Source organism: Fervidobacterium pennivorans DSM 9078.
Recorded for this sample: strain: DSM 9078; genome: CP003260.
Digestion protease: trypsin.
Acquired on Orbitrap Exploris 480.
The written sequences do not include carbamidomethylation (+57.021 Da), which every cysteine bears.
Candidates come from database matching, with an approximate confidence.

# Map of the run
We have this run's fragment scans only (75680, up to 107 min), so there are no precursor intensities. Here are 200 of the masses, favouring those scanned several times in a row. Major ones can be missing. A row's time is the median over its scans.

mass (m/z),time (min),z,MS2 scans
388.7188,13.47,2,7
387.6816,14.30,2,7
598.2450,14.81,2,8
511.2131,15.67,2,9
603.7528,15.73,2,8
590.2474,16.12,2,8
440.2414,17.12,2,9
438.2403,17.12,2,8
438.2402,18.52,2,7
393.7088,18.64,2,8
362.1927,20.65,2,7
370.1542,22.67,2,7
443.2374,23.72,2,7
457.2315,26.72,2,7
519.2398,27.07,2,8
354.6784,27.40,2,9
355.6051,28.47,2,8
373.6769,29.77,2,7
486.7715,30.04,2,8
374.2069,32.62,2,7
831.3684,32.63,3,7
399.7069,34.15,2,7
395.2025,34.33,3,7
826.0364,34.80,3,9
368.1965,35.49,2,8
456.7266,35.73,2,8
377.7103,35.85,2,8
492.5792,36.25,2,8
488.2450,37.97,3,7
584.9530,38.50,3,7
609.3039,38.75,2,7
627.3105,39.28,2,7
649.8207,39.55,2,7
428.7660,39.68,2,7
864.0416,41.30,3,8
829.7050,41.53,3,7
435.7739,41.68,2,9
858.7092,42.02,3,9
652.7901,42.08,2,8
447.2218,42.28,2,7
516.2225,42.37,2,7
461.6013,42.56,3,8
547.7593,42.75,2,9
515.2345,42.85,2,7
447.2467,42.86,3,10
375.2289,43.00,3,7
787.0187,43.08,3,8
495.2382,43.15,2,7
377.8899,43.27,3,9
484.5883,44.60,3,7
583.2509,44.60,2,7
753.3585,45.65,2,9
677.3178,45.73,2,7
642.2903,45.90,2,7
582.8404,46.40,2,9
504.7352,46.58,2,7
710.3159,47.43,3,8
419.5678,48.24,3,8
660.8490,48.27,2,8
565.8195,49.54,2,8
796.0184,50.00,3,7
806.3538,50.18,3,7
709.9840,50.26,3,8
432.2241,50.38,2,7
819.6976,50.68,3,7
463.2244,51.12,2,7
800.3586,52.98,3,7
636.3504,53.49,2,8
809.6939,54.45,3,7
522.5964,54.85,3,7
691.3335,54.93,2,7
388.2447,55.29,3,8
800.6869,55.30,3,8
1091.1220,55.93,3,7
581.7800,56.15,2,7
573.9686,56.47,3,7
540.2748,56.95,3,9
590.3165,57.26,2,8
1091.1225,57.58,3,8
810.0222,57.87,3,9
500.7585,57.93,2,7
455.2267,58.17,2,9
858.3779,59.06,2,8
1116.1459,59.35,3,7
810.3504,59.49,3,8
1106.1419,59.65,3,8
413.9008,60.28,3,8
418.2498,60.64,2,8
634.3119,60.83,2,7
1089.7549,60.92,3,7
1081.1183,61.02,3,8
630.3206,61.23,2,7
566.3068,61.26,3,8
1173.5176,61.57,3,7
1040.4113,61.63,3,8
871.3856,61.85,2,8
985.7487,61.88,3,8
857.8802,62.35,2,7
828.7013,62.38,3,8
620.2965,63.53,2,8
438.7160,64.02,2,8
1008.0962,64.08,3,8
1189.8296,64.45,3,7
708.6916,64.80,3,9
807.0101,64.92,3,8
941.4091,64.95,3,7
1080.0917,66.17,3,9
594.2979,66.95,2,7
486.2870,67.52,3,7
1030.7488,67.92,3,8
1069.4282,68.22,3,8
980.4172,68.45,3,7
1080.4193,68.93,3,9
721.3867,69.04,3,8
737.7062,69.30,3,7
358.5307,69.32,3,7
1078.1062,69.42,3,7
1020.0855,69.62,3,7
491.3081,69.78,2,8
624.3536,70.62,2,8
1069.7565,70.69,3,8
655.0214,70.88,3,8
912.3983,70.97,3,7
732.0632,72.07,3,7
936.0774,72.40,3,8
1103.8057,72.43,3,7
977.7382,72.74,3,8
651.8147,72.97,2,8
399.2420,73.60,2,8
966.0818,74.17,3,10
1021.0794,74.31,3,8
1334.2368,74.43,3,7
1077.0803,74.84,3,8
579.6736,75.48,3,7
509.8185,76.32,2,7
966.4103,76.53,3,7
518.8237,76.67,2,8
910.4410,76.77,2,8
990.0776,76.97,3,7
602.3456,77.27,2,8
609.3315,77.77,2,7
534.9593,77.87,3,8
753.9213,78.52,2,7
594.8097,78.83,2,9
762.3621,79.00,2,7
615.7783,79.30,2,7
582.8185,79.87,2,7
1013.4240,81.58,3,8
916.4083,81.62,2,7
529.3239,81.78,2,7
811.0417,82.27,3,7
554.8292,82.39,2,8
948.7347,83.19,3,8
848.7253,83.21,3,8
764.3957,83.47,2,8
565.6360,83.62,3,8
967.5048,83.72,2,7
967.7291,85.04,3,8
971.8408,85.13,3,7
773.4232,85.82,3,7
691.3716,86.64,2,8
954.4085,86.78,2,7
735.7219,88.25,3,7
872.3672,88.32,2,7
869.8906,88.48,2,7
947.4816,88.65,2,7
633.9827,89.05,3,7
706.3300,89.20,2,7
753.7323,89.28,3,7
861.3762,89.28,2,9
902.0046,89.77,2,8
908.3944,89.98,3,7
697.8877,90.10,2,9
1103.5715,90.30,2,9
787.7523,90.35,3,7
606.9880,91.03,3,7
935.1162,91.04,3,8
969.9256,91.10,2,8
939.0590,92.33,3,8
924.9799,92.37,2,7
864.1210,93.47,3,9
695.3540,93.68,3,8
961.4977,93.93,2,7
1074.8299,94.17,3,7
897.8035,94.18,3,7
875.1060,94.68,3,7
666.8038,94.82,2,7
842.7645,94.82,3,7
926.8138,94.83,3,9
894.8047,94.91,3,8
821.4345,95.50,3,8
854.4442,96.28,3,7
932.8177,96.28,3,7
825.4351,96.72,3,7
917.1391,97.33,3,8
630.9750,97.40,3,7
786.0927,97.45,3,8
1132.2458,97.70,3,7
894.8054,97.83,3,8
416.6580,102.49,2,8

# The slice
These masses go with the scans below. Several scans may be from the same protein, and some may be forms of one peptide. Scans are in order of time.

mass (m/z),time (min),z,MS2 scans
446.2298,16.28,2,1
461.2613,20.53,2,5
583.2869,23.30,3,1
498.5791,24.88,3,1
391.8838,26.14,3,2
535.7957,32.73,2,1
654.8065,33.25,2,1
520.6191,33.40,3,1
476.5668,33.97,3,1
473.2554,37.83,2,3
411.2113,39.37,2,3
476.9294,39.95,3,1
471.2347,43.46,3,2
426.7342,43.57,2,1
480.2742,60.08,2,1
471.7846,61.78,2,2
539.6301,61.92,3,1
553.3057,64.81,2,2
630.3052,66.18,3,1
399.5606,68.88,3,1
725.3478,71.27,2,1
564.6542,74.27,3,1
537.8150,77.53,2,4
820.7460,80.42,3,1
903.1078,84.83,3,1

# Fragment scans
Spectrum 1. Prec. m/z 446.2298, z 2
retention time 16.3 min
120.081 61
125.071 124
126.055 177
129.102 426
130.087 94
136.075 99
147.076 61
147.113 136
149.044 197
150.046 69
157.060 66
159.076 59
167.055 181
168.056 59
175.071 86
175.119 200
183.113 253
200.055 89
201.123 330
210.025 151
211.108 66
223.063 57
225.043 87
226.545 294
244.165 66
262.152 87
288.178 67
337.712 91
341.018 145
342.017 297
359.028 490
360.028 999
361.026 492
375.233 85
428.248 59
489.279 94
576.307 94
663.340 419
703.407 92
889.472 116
Suggested sequence: EVSSNLSR (prob. 0.99)
Source protein: Glutamyl-tRNA(Gln) amidotransferase subunit A (gatA, H9UEJ7)
Identified fragments:
mz,ion
175.119,y1
201.123,a2
211.108,b2-H2O
262.152,y2
375.233,y3
489.279,y4
576.307,y5
663.340,y6

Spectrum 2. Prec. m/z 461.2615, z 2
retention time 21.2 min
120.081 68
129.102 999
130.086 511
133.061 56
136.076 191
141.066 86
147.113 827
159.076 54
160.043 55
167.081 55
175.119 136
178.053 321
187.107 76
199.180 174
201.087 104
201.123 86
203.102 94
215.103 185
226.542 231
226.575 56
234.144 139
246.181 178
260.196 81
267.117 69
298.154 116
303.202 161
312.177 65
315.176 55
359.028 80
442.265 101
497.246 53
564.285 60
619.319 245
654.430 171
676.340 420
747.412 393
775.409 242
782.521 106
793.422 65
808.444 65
Suggested sequence: LSRFDGVK (prob. 0.99)
Source protein: Glutamyl-tRNA(Gln) amidotransferase subunit A (gatA, H9UEJ7)
Identified fragments:
mz,ion
120.081,imm. F
129.102,y1-H2O
130.086,y1-NH3
147.113,y1
201.123,b2
246.181,y2
303.202,y3
619.319,b5
676.340,b6
747.412,a7
775.409,b7

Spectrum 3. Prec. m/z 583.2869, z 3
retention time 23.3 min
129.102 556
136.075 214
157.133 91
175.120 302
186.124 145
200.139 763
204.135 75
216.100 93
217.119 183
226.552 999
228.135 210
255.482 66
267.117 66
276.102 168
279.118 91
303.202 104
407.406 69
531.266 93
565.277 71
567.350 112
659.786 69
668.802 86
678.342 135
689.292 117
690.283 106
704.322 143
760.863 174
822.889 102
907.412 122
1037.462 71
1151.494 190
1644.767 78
Suggested sequence: NIIAGKDENDSTTVDR (prob. 0.90)
Source protein: Glutamyl-tRNA(Gln) amidotransferase subunit A (gatA, H9UEJ7)
Identified fragments:
mz,ion
175.120,y1
200.139,a2
228.135,b2
668.802,y12++
678.342,y6
704.322,y13++
760.863,y14++
907.412,y8
1151.494,y10

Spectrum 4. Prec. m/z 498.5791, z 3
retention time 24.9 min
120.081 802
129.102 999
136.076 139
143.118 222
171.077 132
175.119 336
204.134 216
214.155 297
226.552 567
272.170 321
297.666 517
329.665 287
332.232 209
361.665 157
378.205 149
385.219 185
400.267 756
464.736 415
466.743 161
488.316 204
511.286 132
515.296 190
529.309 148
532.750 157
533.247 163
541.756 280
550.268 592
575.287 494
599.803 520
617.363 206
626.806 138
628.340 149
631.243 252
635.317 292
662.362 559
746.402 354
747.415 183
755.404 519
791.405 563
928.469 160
Suggested sequence: QSFNDGVEEGVKGK (prob. 0.90)
Source protein: Glutamyl-tRNA(Gln) amidotransferase subunit A (gatA, H9UEJ7)
Identified fragments:
mz,ion
120.081,imm. F
129.102,y1-H2O
204.134,y2
332.232,y3
488.316,y5
617.363,y6
631.243,b6-H2O
746.402,y7

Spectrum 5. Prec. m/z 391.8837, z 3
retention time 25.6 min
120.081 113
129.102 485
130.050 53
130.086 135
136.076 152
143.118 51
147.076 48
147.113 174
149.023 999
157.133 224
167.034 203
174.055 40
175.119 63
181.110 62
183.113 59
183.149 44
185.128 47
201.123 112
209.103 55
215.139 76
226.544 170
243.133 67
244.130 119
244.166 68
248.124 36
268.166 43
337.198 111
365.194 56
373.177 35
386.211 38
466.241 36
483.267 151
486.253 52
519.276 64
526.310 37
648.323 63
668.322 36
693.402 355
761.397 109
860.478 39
Suggested sequence: ALEVIEKEDK (prob. 0.99)
Source protein: Glutamyl-tRNA(Gln) amidotransferase subunit A (gatA, H9UEJ7)
Identified fragments:
mz,ion
129.102,y1-H2O
130.086,y1-NH3
147.113,y1
157.133,a2
185.128,b2
244.130,y2-H2O
373.177,y3-H2O
386.211,p-NH3+++
486.253,y8-H2O++
519.276,y4
648.323,y5
761.397,y6
860.478,y7

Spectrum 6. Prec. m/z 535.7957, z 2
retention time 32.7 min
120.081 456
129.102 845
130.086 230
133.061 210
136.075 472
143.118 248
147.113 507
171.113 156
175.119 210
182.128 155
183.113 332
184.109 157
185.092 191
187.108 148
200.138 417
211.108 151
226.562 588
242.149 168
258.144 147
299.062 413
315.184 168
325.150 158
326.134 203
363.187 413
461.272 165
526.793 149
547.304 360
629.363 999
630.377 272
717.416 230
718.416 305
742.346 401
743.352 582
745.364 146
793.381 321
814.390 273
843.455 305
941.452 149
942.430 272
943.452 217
Suggested sequence: unassigned

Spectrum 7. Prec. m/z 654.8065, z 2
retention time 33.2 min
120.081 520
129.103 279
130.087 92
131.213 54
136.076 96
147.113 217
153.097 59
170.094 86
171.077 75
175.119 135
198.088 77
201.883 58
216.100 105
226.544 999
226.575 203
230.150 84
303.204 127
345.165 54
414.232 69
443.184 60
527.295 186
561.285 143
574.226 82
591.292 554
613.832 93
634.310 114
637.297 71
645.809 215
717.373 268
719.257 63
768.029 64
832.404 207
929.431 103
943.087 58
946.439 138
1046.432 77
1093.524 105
Against scan 4, this peptide measures about 185.12 Da lighter. Moved by the same mass: that scan's y3 to 147.113 (y1 here), y5 to 303.204 (y3 here), y7 to 561.285 (y5 here).
Suggested sequence: QSFNDGVEEGVK (prob. 0.98)
Source protein: Glutamyl-tRNA(Gln) amidotransferase subunit A (gatA, H9UEJ7)
Identified fragments:
mz,ion
120.081,imm. F
129.103,y1-H2O
130.087,y1-NH3
147.113,y1
198.088,b2-H2O
216.100,b2
303.204,y3
414.232,y4-H2O
561.285,y5
574.226,b5-H2O
645.809,p-H2O++
717.373,y7
832.404,y8
929.431,y9-NH3
946.439,y9
1093.524,y10

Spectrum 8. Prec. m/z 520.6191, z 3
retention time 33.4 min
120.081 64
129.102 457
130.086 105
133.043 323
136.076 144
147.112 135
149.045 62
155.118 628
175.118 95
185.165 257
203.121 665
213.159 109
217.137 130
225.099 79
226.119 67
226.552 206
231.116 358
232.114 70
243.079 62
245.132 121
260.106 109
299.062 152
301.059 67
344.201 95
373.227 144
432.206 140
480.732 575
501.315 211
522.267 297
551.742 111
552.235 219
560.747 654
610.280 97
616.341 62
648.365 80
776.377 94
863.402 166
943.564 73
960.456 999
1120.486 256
Suggested sequence: HSTYKPGTIISIDK (prob. 0.60)
Source protein: Methionyl-tRNA formyltransferase (fmt, H9UD23), if the peptide is right
Identified fragments:
mz,ion
129.102,y1-H2O
130.086,y1-NH3
136.076,imm. Y
147.112,y1
225.099,b2
943.564,y9
Probable co-eluting peptide: VMLVCPSCDKPTR, charge 3, m/z 521.59; its peaks: y1 175.118, b2 231.116, b3 344.201, y4 501.315, y5 616.341, y6 776.377, y7 863.402, y8 960.456, y9 1120.486

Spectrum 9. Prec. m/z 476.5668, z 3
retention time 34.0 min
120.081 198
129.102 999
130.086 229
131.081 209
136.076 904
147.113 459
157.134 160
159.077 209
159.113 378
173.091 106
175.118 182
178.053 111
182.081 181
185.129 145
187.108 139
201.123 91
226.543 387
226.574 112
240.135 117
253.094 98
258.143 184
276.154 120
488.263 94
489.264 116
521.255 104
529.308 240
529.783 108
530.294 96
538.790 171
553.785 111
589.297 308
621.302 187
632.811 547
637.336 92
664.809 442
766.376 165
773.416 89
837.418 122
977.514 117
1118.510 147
Suggested sequence: VSAEGLREM[Oxidation]YEK (prob. 0.99)
Source protein: Glutamyl-tRNA(Gln) amidotransferase subunit A (gatA, H9UEJ7)
Identified fragments:
mz,ion
129.102,y1-H2O
130.086,y1-NH3
136.076,imm. Y
147.113,y1
159.113,a2
187.108,b2
240.135,b3-H2O
258.143,b3
276.154,y2
521.255,y8++
589.297,y10-CH4SO++
621.302,y10++
632.811,y11-CH4SO++
664.809,y11++

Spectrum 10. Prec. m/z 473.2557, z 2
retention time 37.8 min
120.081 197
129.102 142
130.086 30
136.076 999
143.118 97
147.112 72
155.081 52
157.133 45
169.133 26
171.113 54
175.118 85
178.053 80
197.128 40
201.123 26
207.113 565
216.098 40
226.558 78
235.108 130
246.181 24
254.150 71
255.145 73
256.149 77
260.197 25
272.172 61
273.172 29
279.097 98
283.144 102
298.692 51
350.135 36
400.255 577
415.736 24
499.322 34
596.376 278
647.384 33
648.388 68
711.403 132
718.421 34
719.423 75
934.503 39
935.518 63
Suggested sequence: AYDPVPGVK (prob. 0.99)
Source protein: Methionyl-tRNA formyltransferase (fmt, H9UD23)
Identified fragments:
mz,ion
129.102,y1-H2O
130.086,y1-NH3
136.076,imm. Y
147.112,y1
155.081,int. PG
169.133,int. PV-CO
197.128,int. PV
207.113,a2
235.108,b2
246.181,y2
254.150,int. VPG
279.097,int. YD
298.692,y6++
350.135,b3
400.255,y4
499.322,y5
596.376,y6
711.403,y7

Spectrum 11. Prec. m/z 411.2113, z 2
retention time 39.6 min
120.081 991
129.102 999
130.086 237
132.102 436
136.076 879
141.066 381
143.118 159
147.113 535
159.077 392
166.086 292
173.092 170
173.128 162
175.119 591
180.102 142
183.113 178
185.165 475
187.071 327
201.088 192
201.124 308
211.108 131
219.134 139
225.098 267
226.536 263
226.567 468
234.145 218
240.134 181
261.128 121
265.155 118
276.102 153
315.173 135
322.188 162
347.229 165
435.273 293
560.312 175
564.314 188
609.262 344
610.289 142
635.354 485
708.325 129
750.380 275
Suggested sequence: ADAELFR (prob. 0.99)
Source protein: UPF0173 metal-dependent hydrolase Ferpe_0719 (Ferpe_0719, H9UBE8)
Identified fragments:
mz,ion
120.081,imm. F
159.077,a2
175.119,y1
187.071,b2
322.188,y2
435.273,y3
564.314,y4
635.354,y5
750.380,y6

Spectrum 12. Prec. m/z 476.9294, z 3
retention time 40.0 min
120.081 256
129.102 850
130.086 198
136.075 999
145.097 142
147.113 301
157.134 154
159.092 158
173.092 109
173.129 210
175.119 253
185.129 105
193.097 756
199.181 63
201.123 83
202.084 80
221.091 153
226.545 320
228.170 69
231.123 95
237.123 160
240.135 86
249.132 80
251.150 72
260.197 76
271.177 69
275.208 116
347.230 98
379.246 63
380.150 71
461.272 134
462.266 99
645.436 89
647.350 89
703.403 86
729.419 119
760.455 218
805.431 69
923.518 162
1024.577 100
Suggested sequence: GYIATYDATVVKK (prob. 0.99)
Source protein: Glutamyl-tRNA(Gln) amidotransferase subunit A (gatA, H9UEJ7)
Identified fragments:
mz,ion
129.102,y1-H2O
130.086,y1-NH3
136.075,imm. Y
145.097,int. AT-CO
147.113,y1
157.134,int. IA-CO
173.092,int. AT
173.129,int. TV-CO
185.129,int. IA
193.097,a2
201.123,int. TV
221.091,b2
228.170,int. VK
275.208,y2
462.266,y8++
645.436,y6
760.455,y7
923.518,y8
1024.577,y9
Probable co-eluting peptide: KHLLEGTWNSLK, charge 3, m/z 475.93; its peaks: y2 260.197, y3 347.230, b3 379.246, y4 461.272, y5 647.350

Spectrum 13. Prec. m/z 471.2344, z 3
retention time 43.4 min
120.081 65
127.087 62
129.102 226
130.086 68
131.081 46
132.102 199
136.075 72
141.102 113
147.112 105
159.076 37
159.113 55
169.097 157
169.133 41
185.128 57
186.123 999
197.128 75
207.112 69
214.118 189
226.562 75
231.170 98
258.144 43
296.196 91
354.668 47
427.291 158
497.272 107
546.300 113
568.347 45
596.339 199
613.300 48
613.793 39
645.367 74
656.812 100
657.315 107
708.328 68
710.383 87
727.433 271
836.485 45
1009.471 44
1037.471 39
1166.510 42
Against scan 9, the neutral mass is about 16.00 Da lighter. The peaks in common include scan 9's b3 and y1. Shifted by that mass, divided by the ion's charge: scan 9's y10++ to 613.300, y11++ to 656.812.
Suggested sequence: VSAEGLREMYEK (prob. 0.90)
Source protein: Glutamyl-tRNA(Gln) amidotransferase subunit A (gatA, H9UEJ7)
Identified fragments:
mz,ion
129.102,y1-H2O
130.086,y1-NH3
136.075,imm. Y
147.112,y1
159.113,a2
169.097,b2-H2O
258.144,b3
613.300,y10++
656.812,y11++
657.315,y11++ isotope

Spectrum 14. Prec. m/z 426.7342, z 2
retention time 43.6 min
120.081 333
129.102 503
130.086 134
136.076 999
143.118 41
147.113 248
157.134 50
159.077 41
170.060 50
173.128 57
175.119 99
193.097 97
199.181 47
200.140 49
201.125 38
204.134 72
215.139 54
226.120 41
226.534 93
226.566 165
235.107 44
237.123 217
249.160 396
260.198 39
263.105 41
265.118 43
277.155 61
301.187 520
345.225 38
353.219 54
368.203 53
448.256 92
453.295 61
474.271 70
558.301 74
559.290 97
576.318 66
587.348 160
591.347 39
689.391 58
Suggested sequence: YIQFPGK (prob. 0.99)
Source protein: Methionyl-tRNA formyltransferase (fmt, H9UD23)
Identified fragments:
mz,ion
120.081,imm. F
129.102,y1-H2O
130.086,y1-NH3
136.076,imm. Y
147.113,y1
204.134,y2
249.160,a2
277.155,b2
301.187,y3
448.256,y4
559.290,y5-NH3
576.318,y5

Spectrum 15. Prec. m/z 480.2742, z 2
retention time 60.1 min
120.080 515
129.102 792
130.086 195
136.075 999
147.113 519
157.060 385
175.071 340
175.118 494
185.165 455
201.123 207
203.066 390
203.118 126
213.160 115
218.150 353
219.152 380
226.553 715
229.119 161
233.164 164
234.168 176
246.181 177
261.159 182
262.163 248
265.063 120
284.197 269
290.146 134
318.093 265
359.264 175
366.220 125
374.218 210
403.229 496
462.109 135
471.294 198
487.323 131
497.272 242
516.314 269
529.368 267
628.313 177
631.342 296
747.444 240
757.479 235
Suggested sequence: SDDLGILVK (prob. 0.99)
Source protein: Glutamyl-tRNA(Gln) amidotransferase subunit A (gatA, H9UEJ7)
Identified fragments:
mz,ion
129.102,y1-H2O
130.086,y1-NH3
147.113,y1
175.071,a2
203.066,b2
246.181,y2
284.197,int. LGI
318.093,b3
359.264,y3
529.368,y5
757.479,y7

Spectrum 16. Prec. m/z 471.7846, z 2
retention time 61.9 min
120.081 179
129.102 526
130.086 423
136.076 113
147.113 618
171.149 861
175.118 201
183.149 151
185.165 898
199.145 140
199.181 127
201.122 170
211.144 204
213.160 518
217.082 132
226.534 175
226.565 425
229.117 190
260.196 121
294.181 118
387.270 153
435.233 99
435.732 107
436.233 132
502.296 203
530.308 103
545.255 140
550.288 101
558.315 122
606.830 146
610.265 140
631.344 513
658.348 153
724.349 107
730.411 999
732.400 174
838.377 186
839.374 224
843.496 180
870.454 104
Suggested sequence: VLVEDVLR (prob. 0.99)
Source protein: histidine kinase (Ferpe_1958, H9UER3)
Identified fragments:
mz,ion
175.118,y1
185.165,a2
213.160,b2
387.270,y3
502.296,y4
631.344,y5
730.411,y6
843.496,y7

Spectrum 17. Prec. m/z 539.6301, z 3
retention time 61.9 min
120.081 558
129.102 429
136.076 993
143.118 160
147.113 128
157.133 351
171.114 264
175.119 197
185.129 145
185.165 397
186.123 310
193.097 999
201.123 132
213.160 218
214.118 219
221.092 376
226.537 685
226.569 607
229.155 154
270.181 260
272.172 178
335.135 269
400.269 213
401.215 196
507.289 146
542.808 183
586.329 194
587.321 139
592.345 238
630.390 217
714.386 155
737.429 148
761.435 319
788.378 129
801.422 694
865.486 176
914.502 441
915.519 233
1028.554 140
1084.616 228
Suggested sequence: GYNVVAVISQADKPR (prob. 0.99)
Source protein: Methionyl-tRNA formyltransferase (fmt, H9UD23)
Identified fragments:
mz,ion
136.076,imm. Y
143.118,int. VA-CO
171.114,int. VA
175.119,y1
185.165,int. VI-CO
186.123,int. NV-CO
193.097,a2
201.123,int. IS
213.160,int. VI
214.118,int. NV
221.092,b2
270.181,int. VVA
272.172,y2
335.135,b3
400.269,y3
401.215,y7++
507.289,y9++
542.808,y10++
586.329,y5
592.345,y11++
714.386,y6
801.422,y7
914.502,y8
1084.616,y10

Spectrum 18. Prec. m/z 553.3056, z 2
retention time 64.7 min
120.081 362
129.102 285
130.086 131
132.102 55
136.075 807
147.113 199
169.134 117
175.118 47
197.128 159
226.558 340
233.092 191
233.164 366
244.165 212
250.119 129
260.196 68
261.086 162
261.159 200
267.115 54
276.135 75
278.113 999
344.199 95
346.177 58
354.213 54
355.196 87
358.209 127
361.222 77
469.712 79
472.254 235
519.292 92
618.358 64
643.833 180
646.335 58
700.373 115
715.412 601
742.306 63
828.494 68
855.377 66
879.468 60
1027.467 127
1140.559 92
Suggested sequence: YNIPVFQPK (prob. 0.99)
Source protein: Methionyl-tRNA formyltransferase (fmt, H9UD23)
Identified fragments:
mz,ion
120.081,imm. F
129.102,y1-H2O
130.086,y1-NH3
136.075,imm. Y
147.113,y1
169.134,int. PV-CO
197.128,int. PV
244.165,y2
250.119,a2
261.086,b2-NH3
276.135,int. FQ
278.113,b2
344.199,int. PVF
354.213,y3-H2O
355.196,y3-NH3
358.209,y6++
472.254,int. PVFQ
519.292,y4
618.358,y5
715.412,y6
828.494,y7

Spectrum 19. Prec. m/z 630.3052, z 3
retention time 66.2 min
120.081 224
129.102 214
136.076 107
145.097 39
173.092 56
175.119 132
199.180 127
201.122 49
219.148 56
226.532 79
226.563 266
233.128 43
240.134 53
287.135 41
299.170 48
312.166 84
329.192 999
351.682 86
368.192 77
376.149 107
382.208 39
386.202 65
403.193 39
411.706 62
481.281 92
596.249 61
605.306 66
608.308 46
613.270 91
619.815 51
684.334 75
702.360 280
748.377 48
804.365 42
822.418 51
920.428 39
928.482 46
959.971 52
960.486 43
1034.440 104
Suggested sequence: KNDLHVDFSMPAEMVR (prob. 0.90)
Source protein: Methionyl-tRNA formyltransferase (fmt, H9UD23)
Identified fragments:
mz,ion
120.081,imm. F
175.119,y1
351.682,y6++
403.193,b7-NH3++
411.706,b7++
605.306,y5
608.308,b5
702.360,y6
822.418,b7
920.428,y8

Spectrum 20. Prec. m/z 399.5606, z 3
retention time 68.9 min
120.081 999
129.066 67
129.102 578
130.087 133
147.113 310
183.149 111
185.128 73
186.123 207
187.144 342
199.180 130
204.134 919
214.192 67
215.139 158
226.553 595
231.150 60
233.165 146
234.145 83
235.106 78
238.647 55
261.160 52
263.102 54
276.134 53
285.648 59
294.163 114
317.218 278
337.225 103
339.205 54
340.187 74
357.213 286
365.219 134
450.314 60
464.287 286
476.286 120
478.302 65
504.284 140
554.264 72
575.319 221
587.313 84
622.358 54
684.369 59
Suggested sequence: KIDFTQFIGK (prob. 0.99)
Source protein: Glutamyl-tRNA(Gln) amidotransferase subunit A (gatA, H9UEJ7)
Identified fragments:
mz,ion
120.081,imm. F
129.102,y1-H2O
130.087,y1-NH3
147.113,y1
186.123,y2-H2O
204.134,y2
214.192,a2
233.165,int. FI-CO
235.106,int. DF-CO
261.160,int. FI
263.102,int. DF
276.134,int. QF
294.163,b5-H2O++
317.218,y3
339.205,b3-H2O
340.187,b3-NH3
357.213,b3
464.287,y4
476.286,a4
504.284,b4
575.319,y5-NH3
587.313,b5-H2O

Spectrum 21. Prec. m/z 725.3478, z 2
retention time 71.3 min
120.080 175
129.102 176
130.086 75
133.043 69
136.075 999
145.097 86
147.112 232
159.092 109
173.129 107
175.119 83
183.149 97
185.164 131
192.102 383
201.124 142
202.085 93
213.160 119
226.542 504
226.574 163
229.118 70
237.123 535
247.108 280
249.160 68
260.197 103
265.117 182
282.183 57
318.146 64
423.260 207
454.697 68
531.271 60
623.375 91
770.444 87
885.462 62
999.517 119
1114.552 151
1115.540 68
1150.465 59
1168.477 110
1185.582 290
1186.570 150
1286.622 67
Suggested sequence: YTADNDFSIYIK (prob. 0.99)
Source protein: histidine kinase (Ferpe_1958, H9UER3)
Identified fragments:
mz,ion
120.080,imm. F
129.102,y1-H2O
130.086,y1-NH3
136.075,imm. Y
147.112,y1
173.129,int. SI-CO
201.124,int. SI
237.123,a2
247.108,b2-H2O
260.197,y2
265.117,b2
318.146,b3-H2O
423.260,y3
623.375,y5
770.444,y6
885.462,y7
999.517,y8
1114.552,y9
1185.582,y10
1286.622,y11

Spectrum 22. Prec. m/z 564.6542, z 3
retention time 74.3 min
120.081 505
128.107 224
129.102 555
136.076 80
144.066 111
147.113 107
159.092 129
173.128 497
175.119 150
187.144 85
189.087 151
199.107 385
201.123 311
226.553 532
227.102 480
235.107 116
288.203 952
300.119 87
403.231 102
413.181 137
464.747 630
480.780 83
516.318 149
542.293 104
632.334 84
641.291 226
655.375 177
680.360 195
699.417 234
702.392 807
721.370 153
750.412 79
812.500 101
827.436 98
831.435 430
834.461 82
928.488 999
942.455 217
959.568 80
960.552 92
Relative to scan 20, the neutral mass is about 495.28 Da heavier. Shifted by that mass: scan 20's y2 to 699.417 (y6 here), y3 to 812.500 (y7 here), y4 to 959.568 (y8 here).
Suggested sequence: KIDFTQFIGKELPR (prob. 0.90)
Source protein: Glutamyl-tRNA(Gln) amidotransferase subunit A (gatA, H9UEJ7)
Identified fragments:
mz,ion
120.081,imm. F
175.119,y1
699.417,y6
702.392,b12-NH3++
750.412,b13-H2O++
812.500,y7
959.568,y8
Probable co-eluting peptide: VTPEWLDIR, charge 2, m/z 564.81; its peaks: b2 201.123, y2 288.203, y3 403.231, y4 516.318, y6 831.435, y7 928.488

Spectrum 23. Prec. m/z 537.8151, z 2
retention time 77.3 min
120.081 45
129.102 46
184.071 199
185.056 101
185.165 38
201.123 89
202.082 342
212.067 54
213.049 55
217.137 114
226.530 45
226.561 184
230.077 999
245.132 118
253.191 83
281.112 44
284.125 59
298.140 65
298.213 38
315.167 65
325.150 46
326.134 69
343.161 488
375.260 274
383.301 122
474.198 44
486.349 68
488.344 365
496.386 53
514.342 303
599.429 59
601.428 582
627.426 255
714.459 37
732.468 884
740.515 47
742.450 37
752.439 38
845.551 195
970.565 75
Suggested sequence: none found

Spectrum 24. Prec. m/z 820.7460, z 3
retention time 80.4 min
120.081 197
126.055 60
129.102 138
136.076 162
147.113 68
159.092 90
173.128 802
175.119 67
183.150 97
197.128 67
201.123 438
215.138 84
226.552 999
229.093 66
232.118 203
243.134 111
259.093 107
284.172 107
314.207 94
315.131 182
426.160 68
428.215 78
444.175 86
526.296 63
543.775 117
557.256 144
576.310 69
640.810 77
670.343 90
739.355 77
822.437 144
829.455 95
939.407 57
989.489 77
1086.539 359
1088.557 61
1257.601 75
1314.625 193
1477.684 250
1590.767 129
Suggested sequence: SIIEGEQIIYGGNPCGFVLEHK (prob. 0.99)
Source protein: UPF0173 metal-dependent hydrolase Ferpe_0719 (Ferpe_0719, H9UBE8)
Identified fragments:
mz,ion
120.081,imm. F
129.102,y1-H2O
136.076,imm. Y
147.113,y1
173.128,a2
201.123,b2
215.138,int. IE-CO
229.093,int. GGN
243.134,int. IE
284.172,y2
314.207,b3
315.131,int. GEQ
428.215,int. GEQI
444.175,int. EGEQ
526.296,y4
543.775,y9++
739.355,y13++
829.455,y7
989.489,y8
1086.539,y9
1257.601,y11
1314.625,y12
1477.684,y13
1590.767,y14

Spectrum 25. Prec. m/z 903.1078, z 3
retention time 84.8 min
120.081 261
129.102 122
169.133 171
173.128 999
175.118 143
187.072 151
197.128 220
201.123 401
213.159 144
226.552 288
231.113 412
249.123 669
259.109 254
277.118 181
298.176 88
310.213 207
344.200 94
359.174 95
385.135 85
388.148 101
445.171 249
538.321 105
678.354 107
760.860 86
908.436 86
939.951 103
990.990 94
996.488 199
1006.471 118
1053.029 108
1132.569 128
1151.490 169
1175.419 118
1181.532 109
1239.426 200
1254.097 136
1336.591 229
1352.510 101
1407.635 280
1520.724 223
Relative to scan 3, the neutral mass is about 959.46 Da heavier. Shared peaks include that scan's y1, y10 and y14++.
Suggested sequence: TVEDSAILMNIIAGKDENDSTTVDR (prob. 0.90)
Source protein: Glutamyl-tRNA(Gln) amidotransferase subunit A (gatA, H9UEJ7)
Identified fragments:
mz,ion
173.128,a2
175.118,y1
201.123,b2
359.174,int. LMN
760.860,y14++
939.951,y17++
996.488,y18++
1006.471,b19-H2O++
1053.029,y19++
1151.490,y10
1254.097,y23++
1336.591,y12
1407.635,y13
1520.724,y14

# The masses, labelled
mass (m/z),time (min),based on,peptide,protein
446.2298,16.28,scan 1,EVSSNLSR,gatA
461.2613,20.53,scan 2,LSRFDGVK,gatA
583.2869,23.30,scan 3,NIIAGKDENDSTTVDR,gatA
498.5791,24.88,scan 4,QSFNDGVEEGVKGK,gatA
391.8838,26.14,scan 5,ALEVIEKEDK,gatA
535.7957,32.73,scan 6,unknown,-
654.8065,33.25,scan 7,QSFNDGVEEGVK,gatA
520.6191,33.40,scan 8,HSTYKPGTIISIDK (uncertain),"fmt, if the peptide is right"
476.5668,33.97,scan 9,VSAEGLREM[Oxidation]YEK,gatA
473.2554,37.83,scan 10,AYDPVPGVK,fmt
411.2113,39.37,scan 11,ADAELFR,UPF0173 metal-dependent hydrolase Ferpe_0719 (H9UBE8)
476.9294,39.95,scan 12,GYIATYDATVVKK,gatA
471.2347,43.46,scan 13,VSAEGLREMYEK,gatA
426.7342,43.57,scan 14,YIQFPGK,fmt
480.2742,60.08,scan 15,SDDLGILVK,gatA
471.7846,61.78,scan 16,VLVEDVLR,histidine kinase (H9UER3)
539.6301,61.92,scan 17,GYNVVAVISQADKPR,fmt
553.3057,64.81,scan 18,YNIPVFQPK,fmt
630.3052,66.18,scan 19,KNDLHVDFSMPAEMVR,fmt
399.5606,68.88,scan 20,KIDFTQFIGK,gatA
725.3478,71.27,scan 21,YTADNDFSIYIK,histidine kinase (H9UER3)
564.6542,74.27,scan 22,KIDFTQFIGKELPR,gatA
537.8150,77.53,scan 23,unknown,-
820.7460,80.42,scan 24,SIIEGEQIIYGGNPCGFVLEHK,UPF0173 metal-dependent hydrolase Ferpe_0719 (H9UBE8)
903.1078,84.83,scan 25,TVEDSAILMNIIAGKDENDSTTVDR,gatA

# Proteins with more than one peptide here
- Scans 1, 2, 3, 4, 5, 7, 9, 12, 13, 15, 20, 22 and 25: 12 peptides of Glutamyl-tRNA(Gln) amidotransferase subunit A (gatA, H9UEJ7). These scans cover residues 25-33, 35-44, 84-96, 205-243, 251-264, 301-313 and 318-329 of its 464 residues.
- Scans 10, 14, 17, 18 and 19: 5 peptides of Methionyl-tRNA formyltransferase (fmt, H9UD23). These scans cover residues 32-46, 64-72, 209-224, 229-237 and 289-295 of its 319 residues. Scan 8 may belong here too.
- Scans 11 and 24: 2 peptides of UPF0173 metal-dependent hydrolase Ferpe_0719 (Ferpe_0719, H9UBE8). These scans cover residues 111-132 and 199-205 of its 226 residues.
- Scans 16 and 21: 2 peptides of histidine kinase (Ferpe_1958, H9UER3). These scans cover residues 72-83 and 452-459 of its 614 residues.